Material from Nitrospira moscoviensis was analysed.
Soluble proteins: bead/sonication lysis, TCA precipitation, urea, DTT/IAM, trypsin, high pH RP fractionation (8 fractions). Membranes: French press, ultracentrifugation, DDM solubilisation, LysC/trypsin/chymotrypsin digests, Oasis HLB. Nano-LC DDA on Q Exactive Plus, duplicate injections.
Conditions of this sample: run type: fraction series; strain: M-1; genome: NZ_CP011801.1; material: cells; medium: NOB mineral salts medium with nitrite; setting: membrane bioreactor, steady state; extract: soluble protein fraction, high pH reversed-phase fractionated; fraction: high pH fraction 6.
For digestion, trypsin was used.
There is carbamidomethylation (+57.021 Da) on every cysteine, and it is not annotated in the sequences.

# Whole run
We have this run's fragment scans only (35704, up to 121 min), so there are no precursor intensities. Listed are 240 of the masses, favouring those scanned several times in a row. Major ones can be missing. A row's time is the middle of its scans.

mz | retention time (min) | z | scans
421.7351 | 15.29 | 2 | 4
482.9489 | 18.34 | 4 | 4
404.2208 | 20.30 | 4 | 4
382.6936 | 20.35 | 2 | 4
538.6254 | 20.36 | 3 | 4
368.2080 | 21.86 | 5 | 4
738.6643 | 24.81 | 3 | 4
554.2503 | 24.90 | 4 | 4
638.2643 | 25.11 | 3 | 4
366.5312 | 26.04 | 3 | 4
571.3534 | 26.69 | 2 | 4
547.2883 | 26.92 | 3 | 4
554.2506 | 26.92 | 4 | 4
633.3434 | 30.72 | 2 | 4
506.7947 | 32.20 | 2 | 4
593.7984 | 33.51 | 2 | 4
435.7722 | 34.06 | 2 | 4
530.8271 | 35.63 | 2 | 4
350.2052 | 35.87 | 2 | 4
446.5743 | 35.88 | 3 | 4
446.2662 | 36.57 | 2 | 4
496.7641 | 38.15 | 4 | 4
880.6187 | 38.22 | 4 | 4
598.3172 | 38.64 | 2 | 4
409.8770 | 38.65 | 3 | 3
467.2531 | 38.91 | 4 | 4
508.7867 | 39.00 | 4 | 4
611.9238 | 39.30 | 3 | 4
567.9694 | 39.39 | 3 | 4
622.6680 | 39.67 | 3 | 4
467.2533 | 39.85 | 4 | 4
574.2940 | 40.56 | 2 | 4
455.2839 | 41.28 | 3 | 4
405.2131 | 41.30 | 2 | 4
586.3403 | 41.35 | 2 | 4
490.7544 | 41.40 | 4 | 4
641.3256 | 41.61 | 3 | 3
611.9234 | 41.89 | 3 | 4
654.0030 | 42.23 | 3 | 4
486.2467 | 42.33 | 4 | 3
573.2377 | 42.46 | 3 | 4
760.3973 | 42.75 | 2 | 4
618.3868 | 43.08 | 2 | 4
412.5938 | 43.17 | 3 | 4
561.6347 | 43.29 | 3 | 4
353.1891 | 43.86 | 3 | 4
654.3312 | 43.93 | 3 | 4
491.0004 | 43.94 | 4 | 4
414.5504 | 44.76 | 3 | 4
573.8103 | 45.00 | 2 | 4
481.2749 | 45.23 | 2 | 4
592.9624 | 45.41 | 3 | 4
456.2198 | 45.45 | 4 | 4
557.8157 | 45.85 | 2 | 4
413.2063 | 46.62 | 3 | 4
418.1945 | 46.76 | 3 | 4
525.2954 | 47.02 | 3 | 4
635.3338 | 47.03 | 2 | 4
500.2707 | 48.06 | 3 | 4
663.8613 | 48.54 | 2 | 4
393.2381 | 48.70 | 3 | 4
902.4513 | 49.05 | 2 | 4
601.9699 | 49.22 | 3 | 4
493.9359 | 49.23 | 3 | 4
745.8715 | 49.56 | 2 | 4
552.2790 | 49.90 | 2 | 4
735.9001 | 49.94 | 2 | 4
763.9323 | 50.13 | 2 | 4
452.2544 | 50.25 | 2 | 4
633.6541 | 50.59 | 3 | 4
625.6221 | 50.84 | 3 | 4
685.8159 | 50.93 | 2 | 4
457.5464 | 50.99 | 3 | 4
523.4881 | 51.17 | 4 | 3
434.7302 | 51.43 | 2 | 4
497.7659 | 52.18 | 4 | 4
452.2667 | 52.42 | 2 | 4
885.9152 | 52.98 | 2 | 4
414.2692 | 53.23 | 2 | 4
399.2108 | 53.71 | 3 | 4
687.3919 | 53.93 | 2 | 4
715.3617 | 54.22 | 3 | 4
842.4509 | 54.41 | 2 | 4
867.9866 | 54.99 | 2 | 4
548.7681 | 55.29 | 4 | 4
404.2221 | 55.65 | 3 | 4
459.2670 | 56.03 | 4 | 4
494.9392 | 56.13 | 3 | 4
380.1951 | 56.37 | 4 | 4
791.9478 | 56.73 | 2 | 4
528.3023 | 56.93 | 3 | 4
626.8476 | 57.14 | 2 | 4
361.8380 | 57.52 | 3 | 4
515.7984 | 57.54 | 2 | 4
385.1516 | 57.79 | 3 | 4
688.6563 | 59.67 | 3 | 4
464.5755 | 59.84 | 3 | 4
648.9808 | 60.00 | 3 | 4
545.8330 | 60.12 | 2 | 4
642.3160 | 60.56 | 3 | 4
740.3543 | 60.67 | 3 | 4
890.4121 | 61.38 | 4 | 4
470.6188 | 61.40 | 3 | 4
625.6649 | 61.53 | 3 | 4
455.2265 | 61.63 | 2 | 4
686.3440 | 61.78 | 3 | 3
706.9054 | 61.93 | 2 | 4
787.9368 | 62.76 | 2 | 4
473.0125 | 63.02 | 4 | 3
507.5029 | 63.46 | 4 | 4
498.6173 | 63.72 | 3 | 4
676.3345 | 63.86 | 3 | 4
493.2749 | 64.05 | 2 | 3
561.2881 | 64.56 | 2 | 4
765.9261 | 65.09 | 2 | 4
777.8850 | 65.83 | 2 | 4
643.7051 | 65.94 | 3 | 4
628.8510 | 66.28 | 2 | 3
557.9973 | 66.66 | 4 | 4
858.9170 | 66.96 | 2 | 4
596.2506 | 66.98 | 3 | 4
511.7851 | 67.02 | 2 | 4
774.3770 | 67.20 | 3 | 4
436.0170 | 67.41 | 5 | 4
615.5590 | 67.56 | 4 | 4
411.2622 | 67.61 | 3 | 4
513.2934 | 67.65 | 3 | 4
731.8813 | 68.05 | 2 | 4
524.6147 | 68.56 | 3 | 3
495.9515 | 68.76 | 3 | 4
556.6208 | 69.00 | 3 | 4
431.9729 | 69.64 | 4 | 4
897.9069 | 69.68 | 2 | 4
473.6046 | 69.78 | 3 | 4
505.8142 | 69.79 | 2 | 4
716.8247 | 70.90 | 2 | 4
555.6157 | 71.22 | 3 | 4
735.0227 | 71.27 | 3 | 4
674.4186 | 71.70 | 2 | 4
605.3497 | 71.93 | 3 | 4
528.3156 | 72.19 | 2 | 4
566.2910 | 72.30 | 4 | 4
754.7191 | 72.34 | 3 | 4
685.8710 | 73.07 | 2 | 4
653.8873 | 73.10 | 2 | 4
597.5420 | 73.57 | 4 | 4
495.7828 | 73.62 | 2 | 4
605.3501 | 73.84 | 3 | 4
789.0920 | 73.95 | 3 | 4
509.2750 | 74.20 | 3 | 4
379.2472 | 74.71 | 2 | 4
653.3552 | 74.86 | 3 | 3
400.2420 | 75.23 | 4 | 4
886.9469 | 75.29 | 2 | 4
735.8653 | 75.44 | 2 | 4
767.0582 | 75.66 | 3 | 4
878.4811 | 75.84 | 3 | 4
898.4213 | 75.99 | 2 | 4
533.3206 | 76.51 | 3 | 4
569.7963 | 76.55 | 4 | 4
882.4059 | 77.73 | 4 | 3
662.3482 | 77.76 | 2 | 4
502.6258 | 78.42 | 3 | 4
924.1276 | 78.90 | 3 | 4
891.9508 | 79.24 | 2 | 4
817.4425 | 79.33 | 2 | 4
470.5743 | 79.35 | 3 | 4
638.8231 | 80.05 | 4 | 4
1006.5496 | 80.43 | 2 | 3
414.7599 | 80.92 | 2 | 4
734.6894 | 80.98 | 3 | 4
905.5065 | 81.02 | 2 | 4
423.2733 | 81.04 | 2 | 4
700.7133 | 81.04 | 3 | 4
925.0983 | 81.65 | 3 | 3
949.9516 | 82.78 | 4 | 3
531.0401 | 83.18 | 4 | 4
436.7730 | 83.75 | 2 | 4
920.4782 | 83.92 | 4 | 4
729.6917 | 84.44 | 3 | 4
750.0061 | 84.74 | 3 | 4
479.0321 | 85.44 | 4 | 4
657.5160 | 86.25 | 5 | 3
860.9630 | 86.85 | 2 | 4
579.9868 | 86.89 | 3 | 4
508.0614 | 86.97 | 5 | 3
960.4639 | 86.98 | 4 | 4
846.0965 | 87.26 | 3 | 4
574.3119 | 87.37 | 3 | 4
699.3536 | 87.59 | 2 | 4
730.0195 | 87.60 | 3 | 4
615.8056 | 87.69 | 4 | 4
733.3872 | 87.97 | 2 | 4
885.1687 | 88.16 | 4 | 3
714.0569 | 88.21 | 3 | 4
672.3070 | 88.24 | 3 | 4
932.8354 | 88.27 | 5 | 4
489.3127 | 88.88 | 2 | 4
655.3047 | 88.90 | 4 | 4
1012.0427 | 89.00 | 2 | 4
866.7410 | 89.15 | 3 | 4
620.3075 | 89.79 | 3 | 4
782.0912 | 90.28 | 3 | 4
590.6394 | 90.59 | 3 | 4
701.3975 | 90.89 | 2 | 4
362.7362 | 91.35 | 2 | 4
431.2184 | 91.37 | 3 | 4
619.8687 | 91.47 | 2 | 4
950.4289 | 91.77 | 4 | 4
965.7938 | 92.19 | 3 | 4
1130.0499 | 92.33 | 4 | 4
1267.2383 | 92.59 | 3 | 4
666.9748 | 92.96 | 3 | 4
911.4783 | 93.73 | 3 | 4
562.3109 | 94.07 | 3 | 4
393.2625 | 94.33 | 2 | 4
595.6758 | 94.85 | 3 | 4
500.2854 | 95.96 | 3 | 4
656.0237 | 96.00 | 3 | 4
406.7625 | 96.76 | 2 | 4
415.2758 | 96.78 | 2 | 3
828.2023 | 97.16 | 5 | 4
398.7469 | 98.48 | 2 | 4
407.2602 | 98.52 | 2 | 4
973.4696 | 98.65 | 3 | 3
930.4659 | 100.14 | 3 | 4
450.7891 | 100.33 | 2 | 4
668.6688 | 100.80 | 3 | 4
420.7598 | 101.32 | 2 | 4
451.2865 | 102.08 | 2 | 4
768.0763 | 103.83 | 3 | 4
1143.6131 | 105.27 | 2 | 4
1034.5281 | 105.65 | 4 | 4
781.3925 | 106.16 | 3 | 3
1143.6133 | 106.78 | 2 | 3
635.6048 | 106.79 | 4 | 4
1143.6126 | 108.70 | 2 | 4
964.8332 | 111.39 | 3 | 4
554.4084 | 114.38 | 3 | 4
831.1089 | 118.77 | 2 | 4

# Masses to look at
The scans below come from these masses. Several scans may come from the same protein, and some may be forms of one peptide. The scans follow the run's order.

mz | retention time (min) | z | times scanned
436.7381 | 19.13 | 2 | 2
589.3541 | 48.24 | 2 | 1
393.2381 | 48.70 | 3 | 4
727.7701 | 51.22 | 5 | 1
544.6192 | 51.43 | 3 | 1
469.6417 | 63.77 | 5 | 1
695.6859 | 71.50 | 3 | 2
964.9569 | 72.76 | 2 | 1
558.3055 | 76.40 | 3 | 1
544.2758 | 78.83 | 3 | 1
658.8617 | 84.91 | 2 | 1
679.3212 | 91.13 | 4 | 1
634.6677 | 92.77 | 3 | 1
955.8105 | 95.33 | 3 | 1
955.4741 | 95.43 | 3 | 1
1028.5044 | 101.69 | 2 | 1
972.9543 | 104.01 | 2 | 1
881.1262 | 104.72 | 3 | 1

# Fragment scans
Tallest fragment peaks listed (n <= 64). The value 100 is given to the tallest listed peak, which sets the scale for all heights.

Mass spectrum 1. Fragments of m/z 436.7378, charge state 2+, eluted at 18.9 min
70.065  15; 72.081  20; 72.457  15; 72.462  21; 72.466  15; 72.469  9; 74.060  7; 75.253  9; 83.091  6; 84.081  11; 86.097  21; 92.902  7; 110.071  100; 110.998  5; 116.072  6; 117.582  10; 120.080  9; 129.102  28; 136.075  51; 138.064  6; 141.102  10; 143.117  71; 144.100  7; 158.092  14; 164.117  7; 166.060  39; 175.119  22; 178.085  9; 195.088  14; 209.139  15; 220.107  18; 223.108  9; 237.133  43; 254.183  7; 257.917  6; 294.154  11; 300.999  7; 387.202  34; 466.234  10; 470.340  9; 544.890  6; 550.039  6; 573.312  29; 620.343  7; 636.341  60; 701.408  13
Proposed sequence: VHGLFSGR - 98%
Peak assignments: 72.081 -> immonium V, 86.097 -> immonium L/I, 110.071 -> immonium H, 120.080 -> immonium F, 158.092 -> y1-NH3, 175.119 -> y1, 195.088 -> internal-HG, 209.139 -> a2, 237.133 -> b2, 294.154 -> b3, 387.202 -> y7^2+, 466.234 -> y4, 636.341 -> y6

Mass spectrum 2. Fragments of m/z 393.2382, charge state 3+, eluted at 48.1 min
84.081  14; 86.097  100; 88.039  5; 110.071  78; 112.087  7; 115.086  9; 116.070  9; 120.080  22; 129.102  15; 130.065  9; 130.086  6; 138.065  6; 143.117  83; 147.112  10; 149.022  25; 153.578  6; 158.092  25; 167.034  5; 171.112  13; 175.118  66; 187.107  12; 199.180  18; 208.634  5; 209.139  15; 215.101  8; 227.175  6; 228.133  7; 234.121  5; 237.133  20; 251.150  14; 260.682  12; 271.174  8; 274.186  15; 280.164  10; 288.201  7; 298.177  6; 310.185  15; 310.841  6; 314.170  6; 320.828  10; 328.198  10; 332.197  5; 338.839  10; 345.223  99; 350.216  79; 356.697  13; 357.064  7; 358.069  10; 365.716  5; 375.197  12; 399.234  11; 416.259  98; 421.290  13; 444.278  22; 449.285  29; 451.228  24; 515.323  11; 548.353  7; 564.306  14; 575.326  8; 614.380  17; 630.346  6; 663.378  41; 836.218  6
Proposed sequence: VLHVVDVAGLR - 99%
Peak assignments: 86.097 -> immonium L/I, 88.039 -> immonium D, 110.071 -> immonium H, 112.087 -> immonium R-NH3, 143.117 -> internal-VA-CO, 158.092 -> y1-NH3, 171.112 -> internal-VA, 175.118 -> y1, 187.107 -> internal-VD-CO, 208.634 -> y4^2+, 209.139 -> internal-HV-CO, 215.101 -> internal-VD, 228.133 -> internal-VAG, 237.133 -> internal-HV, 251.150 -> internal-LH, 271.174 -> y2-NH3, 288.201 -> y2, 314.170 -> internal-VVD, 328.198 -> y3-NH3, 332.197 -> b6^2+, 345.223 -> y3, 350.216 -> b3, 356.697 -> y7-NH3^2+, 399.234 -> y4-NH3, 416.259 -> y4, 421.290 -> a4, 449.285 -> b4, 451.228 -> internal-HVVD, 515.323 -> y5, 548.353 -> b5, 663.378 -> b6

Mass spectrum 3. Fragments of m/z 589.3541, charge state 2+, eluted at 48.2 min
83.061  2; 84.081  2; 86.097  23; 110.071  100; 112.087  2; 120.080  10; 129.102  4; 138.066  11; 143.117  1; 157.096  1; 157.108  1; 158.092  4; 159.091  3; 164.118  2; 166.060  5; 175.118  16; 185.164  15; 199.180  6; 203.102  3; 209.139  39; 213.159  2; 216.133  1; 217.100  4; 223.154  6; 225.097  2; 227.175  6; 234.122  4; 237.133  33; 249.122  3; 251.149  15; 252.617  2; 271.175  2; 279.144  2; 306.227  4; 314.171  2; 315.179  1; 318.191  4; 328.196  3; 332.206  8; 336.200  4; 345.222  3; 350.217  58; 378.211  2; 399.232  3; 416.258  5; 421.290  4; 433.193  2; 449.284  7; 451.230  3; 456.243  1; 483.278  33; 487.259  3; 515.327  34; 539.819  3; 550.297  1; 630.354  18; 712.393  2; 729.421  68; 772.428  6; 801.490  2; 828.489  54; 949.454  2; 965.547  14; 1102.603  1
Same neutral mass as scan 2, at another charge and at about the same time. Shared peaks include scan 2's b3, b4, y1, y3, y4 and y5.
Proposed sequence: VLHVVDVAGLR - 99%
Peak assignments: 86.097 -> immonium L/I, 110.071 -> immonium H, 112.087 -> immonium R-NH3, 157.108 -> y1-H2O, 158.092 -> y1-NH3, 175.118 -> y1, 185.164 -> a2, 209.139 -> internal-HV-CO, 213.159 -> b2, 223.154 -> internal-LH-CO, 237.133 -> internal-HV, 251.149 -> internal-LH, 271.175 -> y2-NH3, 314.171 -> internal-VVD, 328.196 -> y3-NH3, 332.206 -> b3-H2O, 336.200 -> internal-HVV, 345.222 -> y3, 350.217 -> b3, 399.232 -> y4-NH3, 416.258 -> y4, 421.290 -> a4, 449.284 -> b4, 451.230 -> internal-HVVD, 483.278 -> y9^2+, 515.327 -> y5, 539.819 -> y10^2+, 630.354 -> y6, 712.393 -> y7-NH3, 729.421 -> y7, 828.489 -> y8, 965.547 -> y9

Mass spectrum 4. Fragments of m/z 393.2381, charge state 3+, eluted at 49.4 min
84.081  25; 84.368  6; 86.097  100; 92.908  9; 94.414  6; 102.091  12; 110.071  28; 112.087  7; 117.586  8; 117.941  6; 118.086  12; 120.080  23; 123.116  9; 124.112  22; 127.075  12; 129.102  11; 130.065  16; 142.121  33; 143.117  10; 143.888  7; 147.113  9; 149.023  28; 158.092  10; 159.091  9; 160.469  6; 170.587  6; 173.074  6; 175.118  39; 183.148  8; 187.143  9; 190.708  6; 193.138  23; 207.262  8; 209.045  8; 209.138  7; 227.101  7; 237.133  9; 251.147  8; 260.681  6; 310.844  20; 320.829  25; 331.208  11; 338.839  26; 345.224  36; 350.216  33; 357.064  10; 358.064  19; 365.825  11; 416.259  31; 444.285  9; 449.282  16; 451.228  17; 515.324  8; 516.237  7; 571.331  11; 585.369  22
Same precursor as scan 2. Shared peaks include scan 2's b3, b4, y1, y3, y4 and y5.
Proposed sequence: VLHVVDVAGLR - 99%
Peak assignments: 86.097 -> immonium L/I, 110.071 -> immonium H, 112.087 -> immonium R-NH3, 158.092 -> y1-NH3, 175.118 -> y1, 345.224 -> y3, 350.216 -> b3, 416.259 -> y4, 449.282 -> b4, 451.228 -> internal-HVVD, 515.324 -> y5

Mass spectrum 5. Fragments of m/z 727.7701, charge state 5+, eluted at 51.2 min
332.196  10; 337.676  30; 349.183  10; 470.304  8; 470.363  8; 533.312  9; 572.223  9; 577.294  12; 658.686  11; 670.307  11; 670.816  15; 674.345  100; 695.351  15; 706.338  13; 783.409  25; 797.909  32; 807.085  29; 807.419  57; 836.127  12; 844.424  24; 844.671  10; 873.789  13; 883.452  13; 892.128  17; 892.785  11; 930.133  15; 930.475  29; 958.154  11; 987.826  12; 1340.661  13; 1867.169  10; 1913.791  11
Proposed sequence: FLADARPAAQIADRRPTSPSPEAPTGNTAPVESSR at M+1 - 55%
Peak assignments: 332.196 -> b3, 337.676 -> y6^2+, 349.183 -> y3, 577.294 -> y5, 674.345 -> y6, 783.409 -> b22^3+, 807.085 -> b23^3+, 807.419 -> b23^3+ M+1, 892.128 -> b26^3+, 930.133 -> b27^3+, 930.475 -> b27^3+ M+1

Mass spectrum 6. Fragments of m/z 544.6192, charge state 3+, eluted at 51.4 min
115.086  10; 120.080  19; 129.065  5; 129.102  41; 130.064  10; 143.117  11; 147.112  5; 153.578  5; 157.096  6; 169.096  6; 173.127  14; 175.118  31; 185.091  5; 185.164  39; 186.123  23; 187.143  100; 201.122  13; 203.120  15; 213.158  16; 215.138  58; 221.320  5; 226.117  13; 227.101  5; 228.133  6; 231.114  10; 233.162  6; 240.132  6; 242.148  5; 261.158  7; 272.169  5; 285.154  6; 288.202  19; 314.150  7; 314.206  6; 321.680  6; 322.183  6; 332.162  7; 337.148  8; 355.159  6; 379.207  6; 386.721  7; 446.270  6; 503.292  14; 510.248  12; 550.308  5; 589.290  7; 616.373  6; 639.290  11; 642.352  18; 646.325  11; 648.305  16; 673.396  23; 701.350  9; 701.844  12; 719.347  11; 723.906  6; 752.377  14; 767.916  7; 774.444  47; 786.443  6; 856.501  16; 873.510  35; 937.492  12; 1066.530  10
Proposed sequence: VLQPQEGKIEMFGR - 99%
Peak assignments: 120.080 -> immonium F, 175.118 -> y1, 185.164 -> a2, 213.158 -> b2, 337.148 -> internal-PQE-H2O, 355.159 -> internal-PQE, 379.207 -> y3, 510.248 -> y4, 589.290 -> y10-NH3^2+, 639.290 -> y5, 646.325 -> y11^2+, 701.350 -> y12-H2O^2+, 701.844 -> y12-NH3^2+, 752.377 -> y6, 937.492 -> y8, 1066.530 -> y9

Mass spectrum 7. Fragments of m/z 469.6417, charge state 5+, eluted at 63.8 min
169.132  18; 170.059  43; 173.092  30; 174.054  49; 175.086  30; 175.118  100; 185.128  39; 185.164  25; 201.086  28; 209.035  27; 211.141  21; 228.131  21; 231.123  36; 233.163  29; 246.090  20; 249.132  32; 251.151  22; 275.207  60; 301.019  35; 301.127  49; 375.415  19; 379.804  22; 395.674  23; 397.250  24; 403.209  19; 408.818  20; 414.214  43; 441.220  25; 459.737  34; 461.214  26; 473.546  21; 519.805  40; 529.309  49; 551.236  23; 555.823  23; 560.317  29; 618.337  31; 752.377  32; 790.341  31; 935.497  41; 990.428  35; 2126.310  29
Proposed sequence: KAVGARPSSLAAMLAEYGEEHR at M+1 - 60%
Peak assignments: 175.118 -> y1, 395.674 -> y6^2+, 441.220 -> y3, 519.805 -> b11^2+, 790.341 -> y6, 990.428 -> y8

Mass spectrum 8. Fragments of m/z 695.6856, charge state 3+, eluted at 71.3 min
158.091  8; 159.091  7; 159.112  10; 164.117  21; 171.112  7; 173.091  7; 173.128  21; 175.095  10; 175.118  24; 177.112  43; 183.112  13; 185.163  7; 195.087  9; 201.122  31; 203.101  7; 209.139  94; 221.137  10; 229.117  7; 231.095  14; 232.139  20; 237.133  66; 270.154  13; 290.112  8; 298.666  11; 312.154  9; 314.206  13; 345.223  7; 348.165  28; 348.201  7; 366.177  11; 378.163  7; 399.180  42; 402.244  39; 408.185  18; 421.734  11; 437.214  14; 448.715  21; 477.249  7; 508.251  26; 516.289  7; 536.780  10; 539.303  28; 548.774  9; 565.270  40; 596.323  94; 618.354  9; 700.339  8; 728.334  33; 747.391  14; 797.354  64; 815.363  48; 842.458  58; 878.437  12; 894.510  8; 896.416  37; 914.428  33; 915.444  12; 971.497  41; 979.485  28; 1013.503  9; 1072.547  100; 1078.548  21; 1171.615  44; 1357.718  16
Proposed sequence: HVEAAGYSVVTEFVGHGIGR - 99%
Peak assignments: 158.091 -> y1-NH3, 171.112 -> internal-GI, 173.128 -> internal-VT-CO, 175.118 -> y1, 183.112 -> internal-VT-H2O, 195.087 -> internal-GH, 201.122 -> internal-VT, 203.101 -> internal-TE-CO, 209.139 -> a2, 229.117 -> internal-VE, 231.095 -> internal-TE, 232.139 -> y2, 237.133 -> b2, 270.154 -> y5^2+, 298.666 -> y6^2+, 345.223 -> y3, 348.165 -> b3-H2O, 348.201 -> y7^2+, 366.177 -> b3, 378.163 -> internal-TEF, 399.180 -> b8-H2O^2+, 402.244 -> y4, 408.185 -> b8^2+, 421.734 -> y8^2+, 437.214 -> b4, 448.715 -> b9-H2O^2+, 477.249 -> y9-H2O^2+, 508.251 -> b5, 536.780 -> y10^2+, 539.303 -> y5, 548.774 -> b11-H2O^2+, 565.270 -> b6, 596.323 -> y6, 700.339 -> a7, 728.334 -> b7, 797.354 -> b8-H2O, 815.363 -> b8, 842.458 -> y8, 896.416 -> b9-H2O, 914.428 -> b9, 971.497 -> y9, 1013.503 -> b10, 1072.547 -> y10, 1171.615 -> y11, 1357.718 -> y13

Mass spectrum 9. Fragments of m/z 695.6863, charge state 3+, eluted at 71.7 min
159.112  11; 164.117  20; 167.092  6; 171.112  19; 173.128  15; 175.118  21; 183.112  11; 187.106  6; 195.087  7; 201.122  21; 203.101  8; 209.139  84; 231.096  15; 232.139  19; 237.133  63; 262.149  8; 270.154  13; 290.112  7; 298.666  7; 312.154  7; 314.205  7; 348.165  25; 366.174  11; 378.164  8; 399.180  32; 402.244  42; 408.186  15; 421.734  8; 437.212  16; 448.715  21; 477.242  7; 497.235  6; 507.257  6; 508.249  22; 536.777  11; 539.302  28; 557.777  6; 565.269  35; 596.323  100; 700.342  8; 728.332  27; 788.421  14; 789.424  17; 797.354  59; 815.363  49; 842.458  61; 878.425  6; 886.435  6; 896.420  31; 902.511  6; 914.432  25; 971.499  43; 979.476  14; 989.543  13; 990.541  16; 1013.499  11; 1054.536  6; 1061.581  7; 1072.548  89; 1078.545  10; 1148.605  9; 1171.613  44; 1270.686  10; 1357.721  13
Same precursor as scan 8 and at about the same time. The peaks in common include that scan's y6^2+, y8, y8^2+, y9, y10, y10^2+, y11 and y13.
Proposed sequence: HVEAAGYSVVTEFVGHGIGR - 99%
Peak assignments: 159.112 -> internal-SV-CO, 167.092 -> internal-GH-CO, 171.112 -> internal-GI, 173.128 -> internal-VT-CO, 175.118 -> y1, 183.112 -> internal-VT-H2O, 187.106 -> internal-SV, 195.087 -> internal-GH, 201.122 -> internal-VT, 203.101 -> internal-TE-CO, 209.139 -> a2, 231.096 -> internal-TE, 232.139 -> y2, 237.133 -> b2, 270.154 -> y5^2+, 298.666 -> y6^2+, 348.165 -> b3-H2O, 366.174 -> b3, 378.164 -> internal-TEF, 399.180 -> b8-H2O^2+, 402.244 -> y4, 408.186 -> b8^2+, 421.734 -> y8^2+, 437.212 -> b4, 448.715 -> b9-H2O^2+, 507.257 -> b10^2+, 508.249 -> b5, 536.777 -> y10^2+, 539.302 -> y5, 557.777 -> b11^2+, 565.269 -> b6, 596.323 -> y6, 700.342 -> a7, 728.332 -> b7, 797.354 -> b8-H2O, 815.363 -> b8, 842.458 -> y8, 886.435 -> a9, 896.420 -> b9-H2O, 914.432 -> b9, 971.499 -> y9, 1013.499 -> b10, 1054.536 -> y10-H2O, 1072.548 -> y10, 1171.613 -> y11, 1270.686 -> y12, 1357.721 -> y13

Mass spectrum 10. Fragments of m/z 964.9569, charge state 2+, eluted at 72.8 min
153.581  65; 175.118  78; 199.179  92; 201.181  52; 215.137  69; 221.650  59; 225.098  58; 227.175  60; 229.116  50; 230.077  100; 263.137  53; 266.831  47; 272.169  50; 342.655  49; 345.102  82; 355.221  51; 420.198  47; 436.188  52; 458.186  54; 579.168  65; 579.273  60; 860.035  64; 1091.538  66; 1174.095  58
Proposed sequence: unknown

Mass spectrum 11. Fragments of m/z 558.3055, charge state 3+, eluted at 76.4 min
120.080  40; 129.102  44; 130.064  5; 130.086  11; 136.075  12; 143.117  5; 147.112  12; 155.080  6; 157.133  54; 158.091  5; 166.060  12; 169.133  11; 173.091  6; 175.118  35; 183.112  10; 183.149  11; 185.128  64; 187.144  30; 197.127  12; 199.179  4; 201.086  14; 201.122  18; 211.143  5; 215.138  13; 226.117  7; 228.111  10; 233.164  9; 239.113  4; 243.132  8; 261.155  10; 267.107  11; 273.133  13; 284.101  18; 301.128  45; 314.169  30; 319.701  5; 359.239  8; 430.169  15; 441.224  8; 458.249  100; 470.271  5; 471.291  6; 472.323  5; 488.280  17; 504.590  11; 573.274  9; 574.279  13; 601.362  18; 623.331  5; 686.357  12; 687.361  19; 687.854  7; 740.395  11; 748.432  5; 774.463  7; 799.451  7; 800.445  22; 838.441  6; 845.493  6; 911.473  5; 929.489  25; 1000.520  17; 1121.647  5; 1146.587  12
Proposed sequence: AERLPVGDSFLEALR - 99%
Peak assignments: 120.080 -> immonium F, 158.091 -> y1-NH3, 173.091 -> a2, 175.118 -> y1, 201.086 -> b2, 359.239 -> y3, 470.271 -> b4, 488.280 -> y4, 601.362 -> y5, 748.432 -> y6, 838.441 -> b8
Likely co-fragmented peptide: LAELLDPWR (2+), giving 185.128 -> b2, 314.169 -> b3, 458.249 -> y3, 573.274 -> y4, 686.357 -> y5

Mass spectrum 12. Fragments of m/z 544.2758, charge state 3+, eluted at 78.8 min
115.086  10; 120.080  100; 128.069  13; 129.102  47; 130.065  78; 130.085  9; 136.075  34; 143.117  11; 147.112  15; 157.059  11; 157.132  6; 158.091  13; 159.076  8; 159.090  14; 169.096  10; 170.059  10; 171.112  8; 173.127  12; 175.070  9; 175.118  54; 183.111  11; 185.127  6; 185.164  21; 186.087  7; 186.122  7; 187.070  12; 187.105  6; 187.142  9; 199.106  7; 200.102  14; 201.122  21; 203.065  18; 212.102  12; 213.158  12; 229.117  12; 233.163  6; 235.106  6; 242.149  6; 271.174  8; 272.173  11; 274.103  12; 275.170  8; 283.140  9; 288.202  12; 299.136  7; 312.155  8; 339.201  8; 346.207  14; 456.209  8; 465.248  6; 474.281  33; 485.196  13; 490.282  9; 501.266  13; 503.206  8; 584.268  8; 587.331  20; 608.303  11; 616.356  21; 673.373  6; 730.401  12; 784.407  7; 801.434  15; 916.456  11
Proposed sequence: SDAQTVLDANAAWLR - 99%
Peak assignments: 158.091 -> y1-NH3, 159.090 -> immonium W, 175.070 -> a2, 175.118 -> y1, 203.065 -> b2, 271.174 -> y2-NH3, 274.103 -> b3, 288.202 -> y2, 474.281 -> y3, 485.196 -> b5-H2O, 503.206 -> b5, 584.268 -> b6-H2O, 616.356 -> y5, 730.401 -> y6, 784.407 -> y7-NH3, 801.434 -> y7, 916.456 -> y8

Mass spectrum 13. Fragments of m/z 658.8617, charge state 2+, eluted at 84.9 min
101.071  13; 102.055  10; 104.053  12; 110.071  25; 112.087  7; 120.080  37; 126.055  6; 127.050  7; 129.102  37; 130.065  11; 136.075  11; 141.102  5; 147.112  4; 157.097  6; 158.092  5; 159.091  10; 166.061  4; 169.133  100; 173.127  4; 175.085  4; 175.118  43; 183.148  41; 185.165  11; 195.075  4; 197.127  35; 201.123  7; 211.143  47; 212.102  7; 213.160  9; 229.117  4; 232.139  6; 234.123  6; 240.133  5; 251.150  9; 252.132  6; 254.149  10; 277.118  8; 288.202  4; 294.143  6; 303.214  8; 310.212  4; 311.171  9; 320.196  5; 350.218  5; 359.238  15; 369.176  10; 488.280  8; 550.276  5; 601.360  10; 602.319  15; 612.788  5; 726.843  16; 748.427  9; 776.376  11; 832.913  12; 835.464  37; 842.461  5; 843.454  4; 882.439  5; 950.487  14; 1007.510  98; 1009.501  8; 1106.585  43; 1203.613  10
Relative to scan 11, the neutral mass is about 356.19 Da lighter. Shared peaks include that scan's y1, y3, y4, y5 and y6.
Proposed sequence: LPVGDSFLEALR - 99%
Peak assignments: 102.055 -> immonium E, 112.087 -> immonium R-NH3, 120.080 -> immonium F, 129.102 -> internal-VG-CO, 157.097 -> internal-VG, 158.092 -> y1-NH3, 169.133 -> internal-PV-CO, 175.118 -> y1, 183.148 -> a2, 197.127 -> internal-PV, 211.143 -> b2, 254.149 -> internal-PVG, 288.202 -> y2, 310.212 -> b3, 359.238 -> y3, 369.176 -> internal-PVGD, 488.280 -> y4, 601.360 -> y5, 602.319 -> y11^2+, 748.427 -> y6, 835.464 -> y7, 950.487 -> y8, 1007.510 -> y9, 1106.585 -> y10

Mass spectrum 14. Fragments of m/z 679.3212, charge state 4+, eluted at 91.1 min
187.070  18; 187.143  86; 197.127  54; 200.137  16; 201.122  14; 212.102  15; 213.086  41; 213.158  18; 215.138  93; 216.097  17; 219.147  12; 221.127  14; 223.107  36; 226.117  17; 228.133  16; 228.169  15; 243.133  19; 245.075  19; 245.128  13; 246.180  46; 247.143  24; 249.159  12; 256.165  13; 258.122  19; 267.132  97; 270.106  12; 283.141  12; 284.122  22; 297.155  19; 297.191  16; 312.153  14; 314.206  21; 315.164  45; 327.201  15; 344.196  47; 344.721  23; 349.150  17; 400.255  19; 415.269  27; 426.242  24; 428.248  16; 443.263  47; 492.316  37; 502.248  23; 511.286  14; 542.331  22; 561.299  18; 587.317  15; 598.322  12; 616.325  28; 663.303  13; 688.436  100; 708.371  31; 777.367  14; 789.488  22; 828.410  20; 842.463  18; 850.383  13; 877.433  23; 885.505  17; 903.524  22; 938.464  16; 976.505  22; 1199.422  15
Proposed sequence: no reliable match

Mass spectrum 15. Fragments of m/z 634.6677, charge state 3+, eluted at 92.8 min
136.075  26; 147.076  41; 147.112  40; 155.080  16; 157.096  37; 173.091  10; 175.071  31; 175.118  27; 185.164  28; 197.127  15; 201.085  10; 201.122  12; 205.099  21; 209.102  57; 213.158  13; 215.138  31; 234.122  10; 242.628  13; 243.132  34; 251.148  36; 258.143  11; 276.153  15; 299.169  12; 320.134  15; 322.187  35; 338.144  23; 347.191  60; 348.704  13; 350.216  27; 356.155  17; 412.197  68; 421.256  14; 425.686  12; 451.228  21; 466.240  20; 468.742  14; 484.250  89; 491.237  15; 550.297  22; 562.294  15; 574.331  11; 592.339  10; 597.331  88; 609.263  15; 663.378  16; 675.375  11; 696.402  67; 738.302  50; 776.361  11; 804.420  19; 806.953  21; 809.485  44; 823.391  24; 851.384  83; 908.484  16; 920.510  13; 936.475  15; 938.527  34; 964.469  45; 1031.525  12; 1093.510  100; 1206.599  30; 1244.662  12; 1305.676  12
Proposed sequence: SSDYRELLELVLHAEK - 99%
Peak assignments: 136.075 -> immonium Y, 147.076 -> a2, 147.112 -> y1, 173.091 -> internal-AE-CO, 175.071 -> b2, 185.164 -> internal-LV-CO, 201.085 -> internal-AE, 209.102 -> internal-HA, 213.158 -> internal-LV, 215.138 -> internal-EL-CO, 242.628 -> y4^2+, 243.132 -> internal-EL, 251.148 -> internal-LH, 258.143 -> y2-H2O, 276.153 -> y2, 299.169 -> y5^2+, 320.134 -> internal-HAE-H2O, 322.187 -> internal-LHA, 338.144 -> internal-HAE, 347.191 -> y3, 348.704 -> y6^2+, 350.216 -> internal-VLH, 421.256 -> internal-VLHA, 451.228 -> internal-LHAE, 466.240 -> y4-H2O, 484.250 -> y4, 562.294 -> internal-YREL, 574.331 -> y10-NH3^2+, 597.331 -> y5, 609.263 -> b5, 696.402 -> y6, 738.302 -> b6, 806.953 -> y13^2+, 809.485 -> y7, 823.391 -> a7, 851.384 -> b7, 920.510 -> y8-H2O, 936.475 -> a8, 938.527 -> y8, 964.469 -> b8, 1093.510 -> b9, 1206.599 -> b10

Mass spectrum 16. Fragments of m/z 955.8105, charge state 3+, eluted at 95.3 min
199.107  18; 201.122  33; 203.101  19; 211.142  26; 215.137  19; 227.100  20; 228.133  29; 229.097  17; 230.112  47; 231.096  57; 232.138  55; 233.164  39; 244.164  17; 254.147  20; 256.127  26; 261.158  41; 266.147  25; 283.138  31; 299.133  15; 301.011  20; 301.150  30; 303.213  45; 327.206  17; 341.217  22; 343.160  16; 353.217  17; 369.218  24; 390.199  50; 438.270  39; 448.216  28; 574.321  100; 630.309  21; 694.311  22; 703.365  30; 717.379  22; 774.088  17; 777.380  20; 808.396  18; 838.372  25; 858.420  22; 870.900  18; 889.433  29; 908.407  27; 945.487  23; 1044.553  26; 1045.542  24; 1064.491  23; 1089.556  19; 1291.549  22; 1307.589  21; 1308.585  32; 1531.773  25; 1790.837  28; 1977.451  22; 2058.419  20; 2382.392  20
Proposed sequence: SAAALSPTLYVSGDSDWVVVEIGEDKR at M+1 - 90%
Peak assignments: 230.112 -> b3, 283.138 -> b4-H2O, 301.150 -> b4, 303.213 -> y2, 717.379 -> y6, 945.487 -> y8, 1044.553 -> y9, 1531.773 -> y13, 1790.837 -> y16

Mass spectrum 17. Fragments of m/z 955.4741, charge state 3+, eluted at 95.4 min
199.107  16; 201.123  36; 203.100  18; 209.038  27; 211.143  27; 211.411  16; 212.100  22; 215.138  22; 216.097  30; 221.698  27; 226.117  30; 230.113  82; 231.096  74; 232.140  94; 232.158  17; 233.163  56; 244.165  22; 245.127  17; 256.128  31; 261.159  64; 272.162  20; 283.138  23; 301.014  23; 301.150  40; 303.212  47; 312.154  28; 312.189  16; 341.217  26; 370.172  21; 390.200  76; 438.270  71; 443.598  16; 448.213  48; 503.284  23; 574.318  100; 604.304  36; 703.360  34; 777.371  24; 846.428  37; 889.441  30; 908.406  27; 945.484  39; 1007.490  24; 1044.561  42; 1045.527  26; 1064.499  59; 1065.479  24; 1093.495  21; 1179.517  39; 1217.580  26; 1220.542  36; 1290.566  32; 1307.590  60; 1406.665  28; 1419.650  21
Proposed sequence: SAAALSPTLYVSGDSDWVVVEIGEDKR - 90%
Peak assignments: 212.100 -> b3-H2O, 230.113 -> b3, 283.138 -> b4-H2O, 301.150 -> b4, 303.212 -> y2, 312.189 -> internal-PTL, 574.318 -> internal-PTLYV, 604.304 -> y5, 846.428 -> y7, 945.484 -> y8, 1044.561 -> y9, 1217.580 -> y22-NH3^2+

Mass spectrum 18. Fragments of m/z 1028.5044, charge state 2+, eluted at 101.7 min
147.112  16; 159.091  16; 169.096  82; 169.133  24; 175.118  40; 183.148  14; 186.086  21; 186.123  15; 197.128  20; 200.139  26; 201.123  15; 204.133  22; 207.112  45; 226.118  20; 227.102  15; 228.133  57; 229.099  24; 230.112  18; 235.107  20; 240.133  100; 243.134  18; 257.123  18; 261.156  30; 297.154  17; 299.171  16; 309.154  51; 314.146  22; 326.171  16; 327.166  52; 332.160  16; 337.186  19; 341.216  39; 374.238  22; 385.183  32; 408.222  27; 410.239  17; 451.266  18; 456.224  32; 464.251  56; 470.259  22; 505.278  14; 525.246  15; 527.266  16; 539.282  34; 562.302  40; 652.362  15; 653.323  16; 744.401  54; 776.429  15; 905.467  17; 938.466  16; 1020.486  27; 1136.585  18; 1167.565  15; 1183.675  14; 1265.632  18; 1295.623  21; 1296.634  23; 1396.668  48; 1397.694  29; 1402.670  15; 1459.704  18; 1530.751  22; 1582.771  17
Proposed sequence: SFPAASVTGAFDETLGMLNK - 99%
Peak assignments: 147.112 -> y1, 207.112 -> a2, 230.112 -> internal-AAS, 235.107 -> b2, 240.133 -> internal-PAA, 261.156 -> y2, 314.146 -> b3-H2O, 327.166 -> internal-PAAS, 332.160 -> b3, 374.238 -> y3, 385.183 -> b4-H2O, 456.224 -> b5-H2O, 505.278 -> y4, 562.302 -> y5, 776.429 -> y7, 905.467 -> y8, 1167.565 -> y10, 1295.623 -> y12, 1296.634 -> y12 M+1, 1396.668 -> y13, 1582.771 -> y15

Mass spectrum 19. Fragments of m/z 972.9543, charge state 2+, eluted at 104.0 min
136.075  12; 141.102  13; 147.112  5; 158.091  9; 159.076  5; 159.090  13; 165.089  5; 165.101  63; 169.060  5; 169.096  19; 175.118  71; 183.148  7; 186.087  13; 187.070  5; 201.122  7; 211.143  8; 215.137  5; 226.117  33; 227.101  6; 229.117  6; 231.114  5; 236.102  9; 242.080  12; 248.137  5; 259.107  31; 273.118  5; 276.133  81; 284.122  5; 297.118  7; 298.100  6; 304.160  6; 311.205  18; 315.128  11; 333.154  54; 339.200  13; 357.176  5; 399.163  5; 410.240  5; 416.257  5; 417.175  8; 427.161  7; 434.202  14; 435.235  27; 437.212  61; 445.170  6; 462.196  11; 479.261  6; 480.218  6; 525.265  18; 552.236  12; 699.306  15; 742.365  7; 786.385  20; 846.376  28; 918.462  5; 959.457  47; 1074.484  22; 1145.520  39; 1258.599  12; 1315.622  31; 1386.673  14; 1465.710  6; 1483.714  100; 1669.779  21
Proposed sequence: FQGEPAGLADIFFDFDR - 99%
Peak assignments: 141.102 -> internal-PA-CO, 158.091 -> y1-NH3, 159.076 -> internal-GE-CO, 169.060 -> internal-GE-H2O, 169.096 -> internal-PA, 175.118 -> y1, 186.087 -> internal-QG, 187.070 -> internal-GE, 201.122 -> internal-DI-CO, 226.117 -> internal-PAG, 227.101 -> internal-EP, 229.117 -> internal-DI, 248.137 -> a2, 259.107 -> b2-NH3, 273.118 -> y2-NH3, 276.133 -> b2, 284.122 -> internal-GEP, 297.118 -> internal-QGE-H2O, 315.128 -> internal-QGE, 333.154 -> b3, 339.200 -> internal-PAGL, 357.176 -> internal-GLAD, 410.240 -> internal-PAGLA, 434.202 -> a4, 437.212 -> y3, 445.170 -> b4-NH3, 462.196 -> b4, 525.265 -> internal-PAGLAD, 552.236 -> y4, 699.306 -> y5, 742.365 -> y13^2+, 846.376 -> y6, 959.457 -> y7, 1074.484 -> y8, 1145.520 -> y9, 1258.599 -> y10, 1315.622 -> y11, 1386.673 -> y12, 1465.710 -> y13-H2O, 1483.714 -> y13, 1669.779 -> y15

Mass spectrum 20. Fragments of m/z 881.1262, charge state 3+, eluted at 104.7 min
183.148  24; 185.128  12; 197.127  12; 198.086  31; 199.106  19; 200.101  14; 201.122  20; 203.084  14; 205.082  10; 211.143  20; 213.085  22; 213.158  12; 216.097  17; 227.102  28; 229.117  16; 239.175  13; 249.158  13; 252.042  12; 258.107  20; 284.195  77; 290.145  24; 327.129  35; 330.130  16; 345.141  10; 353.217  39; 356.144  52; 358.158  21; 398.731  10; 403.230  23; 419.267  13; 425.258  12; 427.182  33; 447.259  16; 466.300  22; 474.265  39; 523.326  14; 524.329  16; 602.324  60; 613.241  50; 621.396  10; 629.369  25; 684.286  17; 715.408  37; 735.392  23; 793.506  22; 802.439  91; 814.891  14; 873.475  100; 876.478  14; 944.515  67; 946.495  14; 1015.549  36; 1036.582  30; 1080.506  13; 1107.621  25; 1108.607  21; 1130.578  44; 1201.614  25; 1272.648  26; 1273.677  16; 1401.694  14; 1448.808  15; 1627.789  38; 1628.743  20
Proposed sequence: GLLYVSLGPLPEEAADAAASLQALDR at M+1 - 99%
Peak assignments: 183.148 -> internal-PL-CO, 185.128 -> internal-AL, 199.106 -> internal-PE-CO, 200.101 -> internal-QA, 201.122 -> internal-SL, 211.143 -> internal-PL, 227.102 -> internal-PE, 229.117 -> internal-LD, 258.107 -> internal-AAD, 284.195 -> b3, 290.145 -> y2, 330.130 -> internal-EEA, 356.144 -> internal-PEE, 403.230 -> y3, 419.267 -> a4, 427.182 -> internal-PEEA, 447.259 -> b4, 474.265 -> y4, 602.324 -> y5, 613.241 -> internal-PEEAAD, 715.408 -> y6, 802.439 -> y7, 873.475 -> y8, 944.515 -> y9, 1015.549 -> y10, 1130.578 -> y11, 1201.614 -> y12, 1272.648 -> y13, 1401.694 -> y14, 1627.789 -> y16

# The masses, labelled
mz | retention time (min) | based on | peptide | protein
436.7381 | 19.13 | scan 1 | VHGLFSGR | Phosphopentomutase (A0A0K2GD63)
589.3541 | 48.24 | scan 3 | VLHVVDVAGLR | Putative Universal stress protein UspA (A0A0K2GH77)
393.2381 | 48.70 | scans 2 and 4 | VLHVVDVAGLR | Putative Universal stress protein UspA (A0A0K2GH77)
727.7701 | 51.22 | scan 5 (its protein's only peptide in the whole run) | FLADARPAAQIADRRPTSPSPEAPTGNTAPVESSR at M+1 (uncertain) | Lipoprotein (A0A0K2GEQ2), if the peptide is right (rests on one peptide)
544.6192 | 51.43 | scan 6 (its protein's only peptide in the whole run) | VLQPQEGKIEMFGR | hmuV (rests on one peptide)
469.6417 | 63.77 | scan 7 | KAVGARPSSLAAMLAEYGEEHR at M+1 (uncertain) | Phosphopentomutase (A0A0K2GD63), if the peptide is right
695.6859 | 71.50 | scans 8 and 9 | HVEAAGYSVVTEFVGHGIGR | map
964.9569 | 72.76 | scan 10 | unlabelled | -
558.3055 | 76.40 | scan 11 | AERLPVGDSFLEALR | Phosphopentomutase (A0A0K2GD63)
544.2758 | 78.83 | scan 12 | SDAQTVLDANAAWLR | pal
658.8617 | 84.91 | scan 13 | LPVGDSFLEALR | Phosphopentomutase (A0A0K2GD63)
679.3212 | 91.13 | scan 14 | unlabelled | -
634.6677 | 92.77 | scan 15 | SSDYRELLELVLHAEK | Uncharacterized protein (A0A0K2GK52)
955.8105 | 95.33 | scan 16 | SAAALSPTLYVSGDSDWVVVEIGEDKR at M+1 | Uncharacterized protein (A0A0K2GK52)
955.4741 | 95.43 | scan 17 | SAAALSPTLYVSGDSDWVVVEIGEDKR | Uncharacterized protein (A0A0K2GK52)
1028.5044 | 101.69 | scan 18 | SFPAASVTGAFDETLGMLNK | Phosphopentomutase (A0A0K2GD63)
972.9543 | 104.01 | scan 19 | FQGEPAGLADIFFDFDR | pal
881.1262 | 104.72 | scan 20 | GLLYVSLGPLPEEAADAAASLQALDR at M+1 | Phosphopentomutase (A0A0K2GD63)

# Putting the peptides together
- Scans 1, 11, 13, 18 and 20: 5 peptides of Phosphopentomutase (NITMOv2_2483, A0A0K2GD63). These scans cover residues 237-244, 249-268, 272-297 and 368-382 of its 384 residues. Scan 7 may belong here too.
- Scans 12 and 19: 2 peptides of Peptidoglycan-associated lipoprotein (pal, A0A0K2GHI1). These scans cover residues 120-136 and 141-155 of its 233 residues.
- Scans 15, 16 and 17: 2 peptides of Uncharacterized protein (NITMOv2_4866, A0A0K2GK52). These scans cover residues 13-55 of its 59 residues.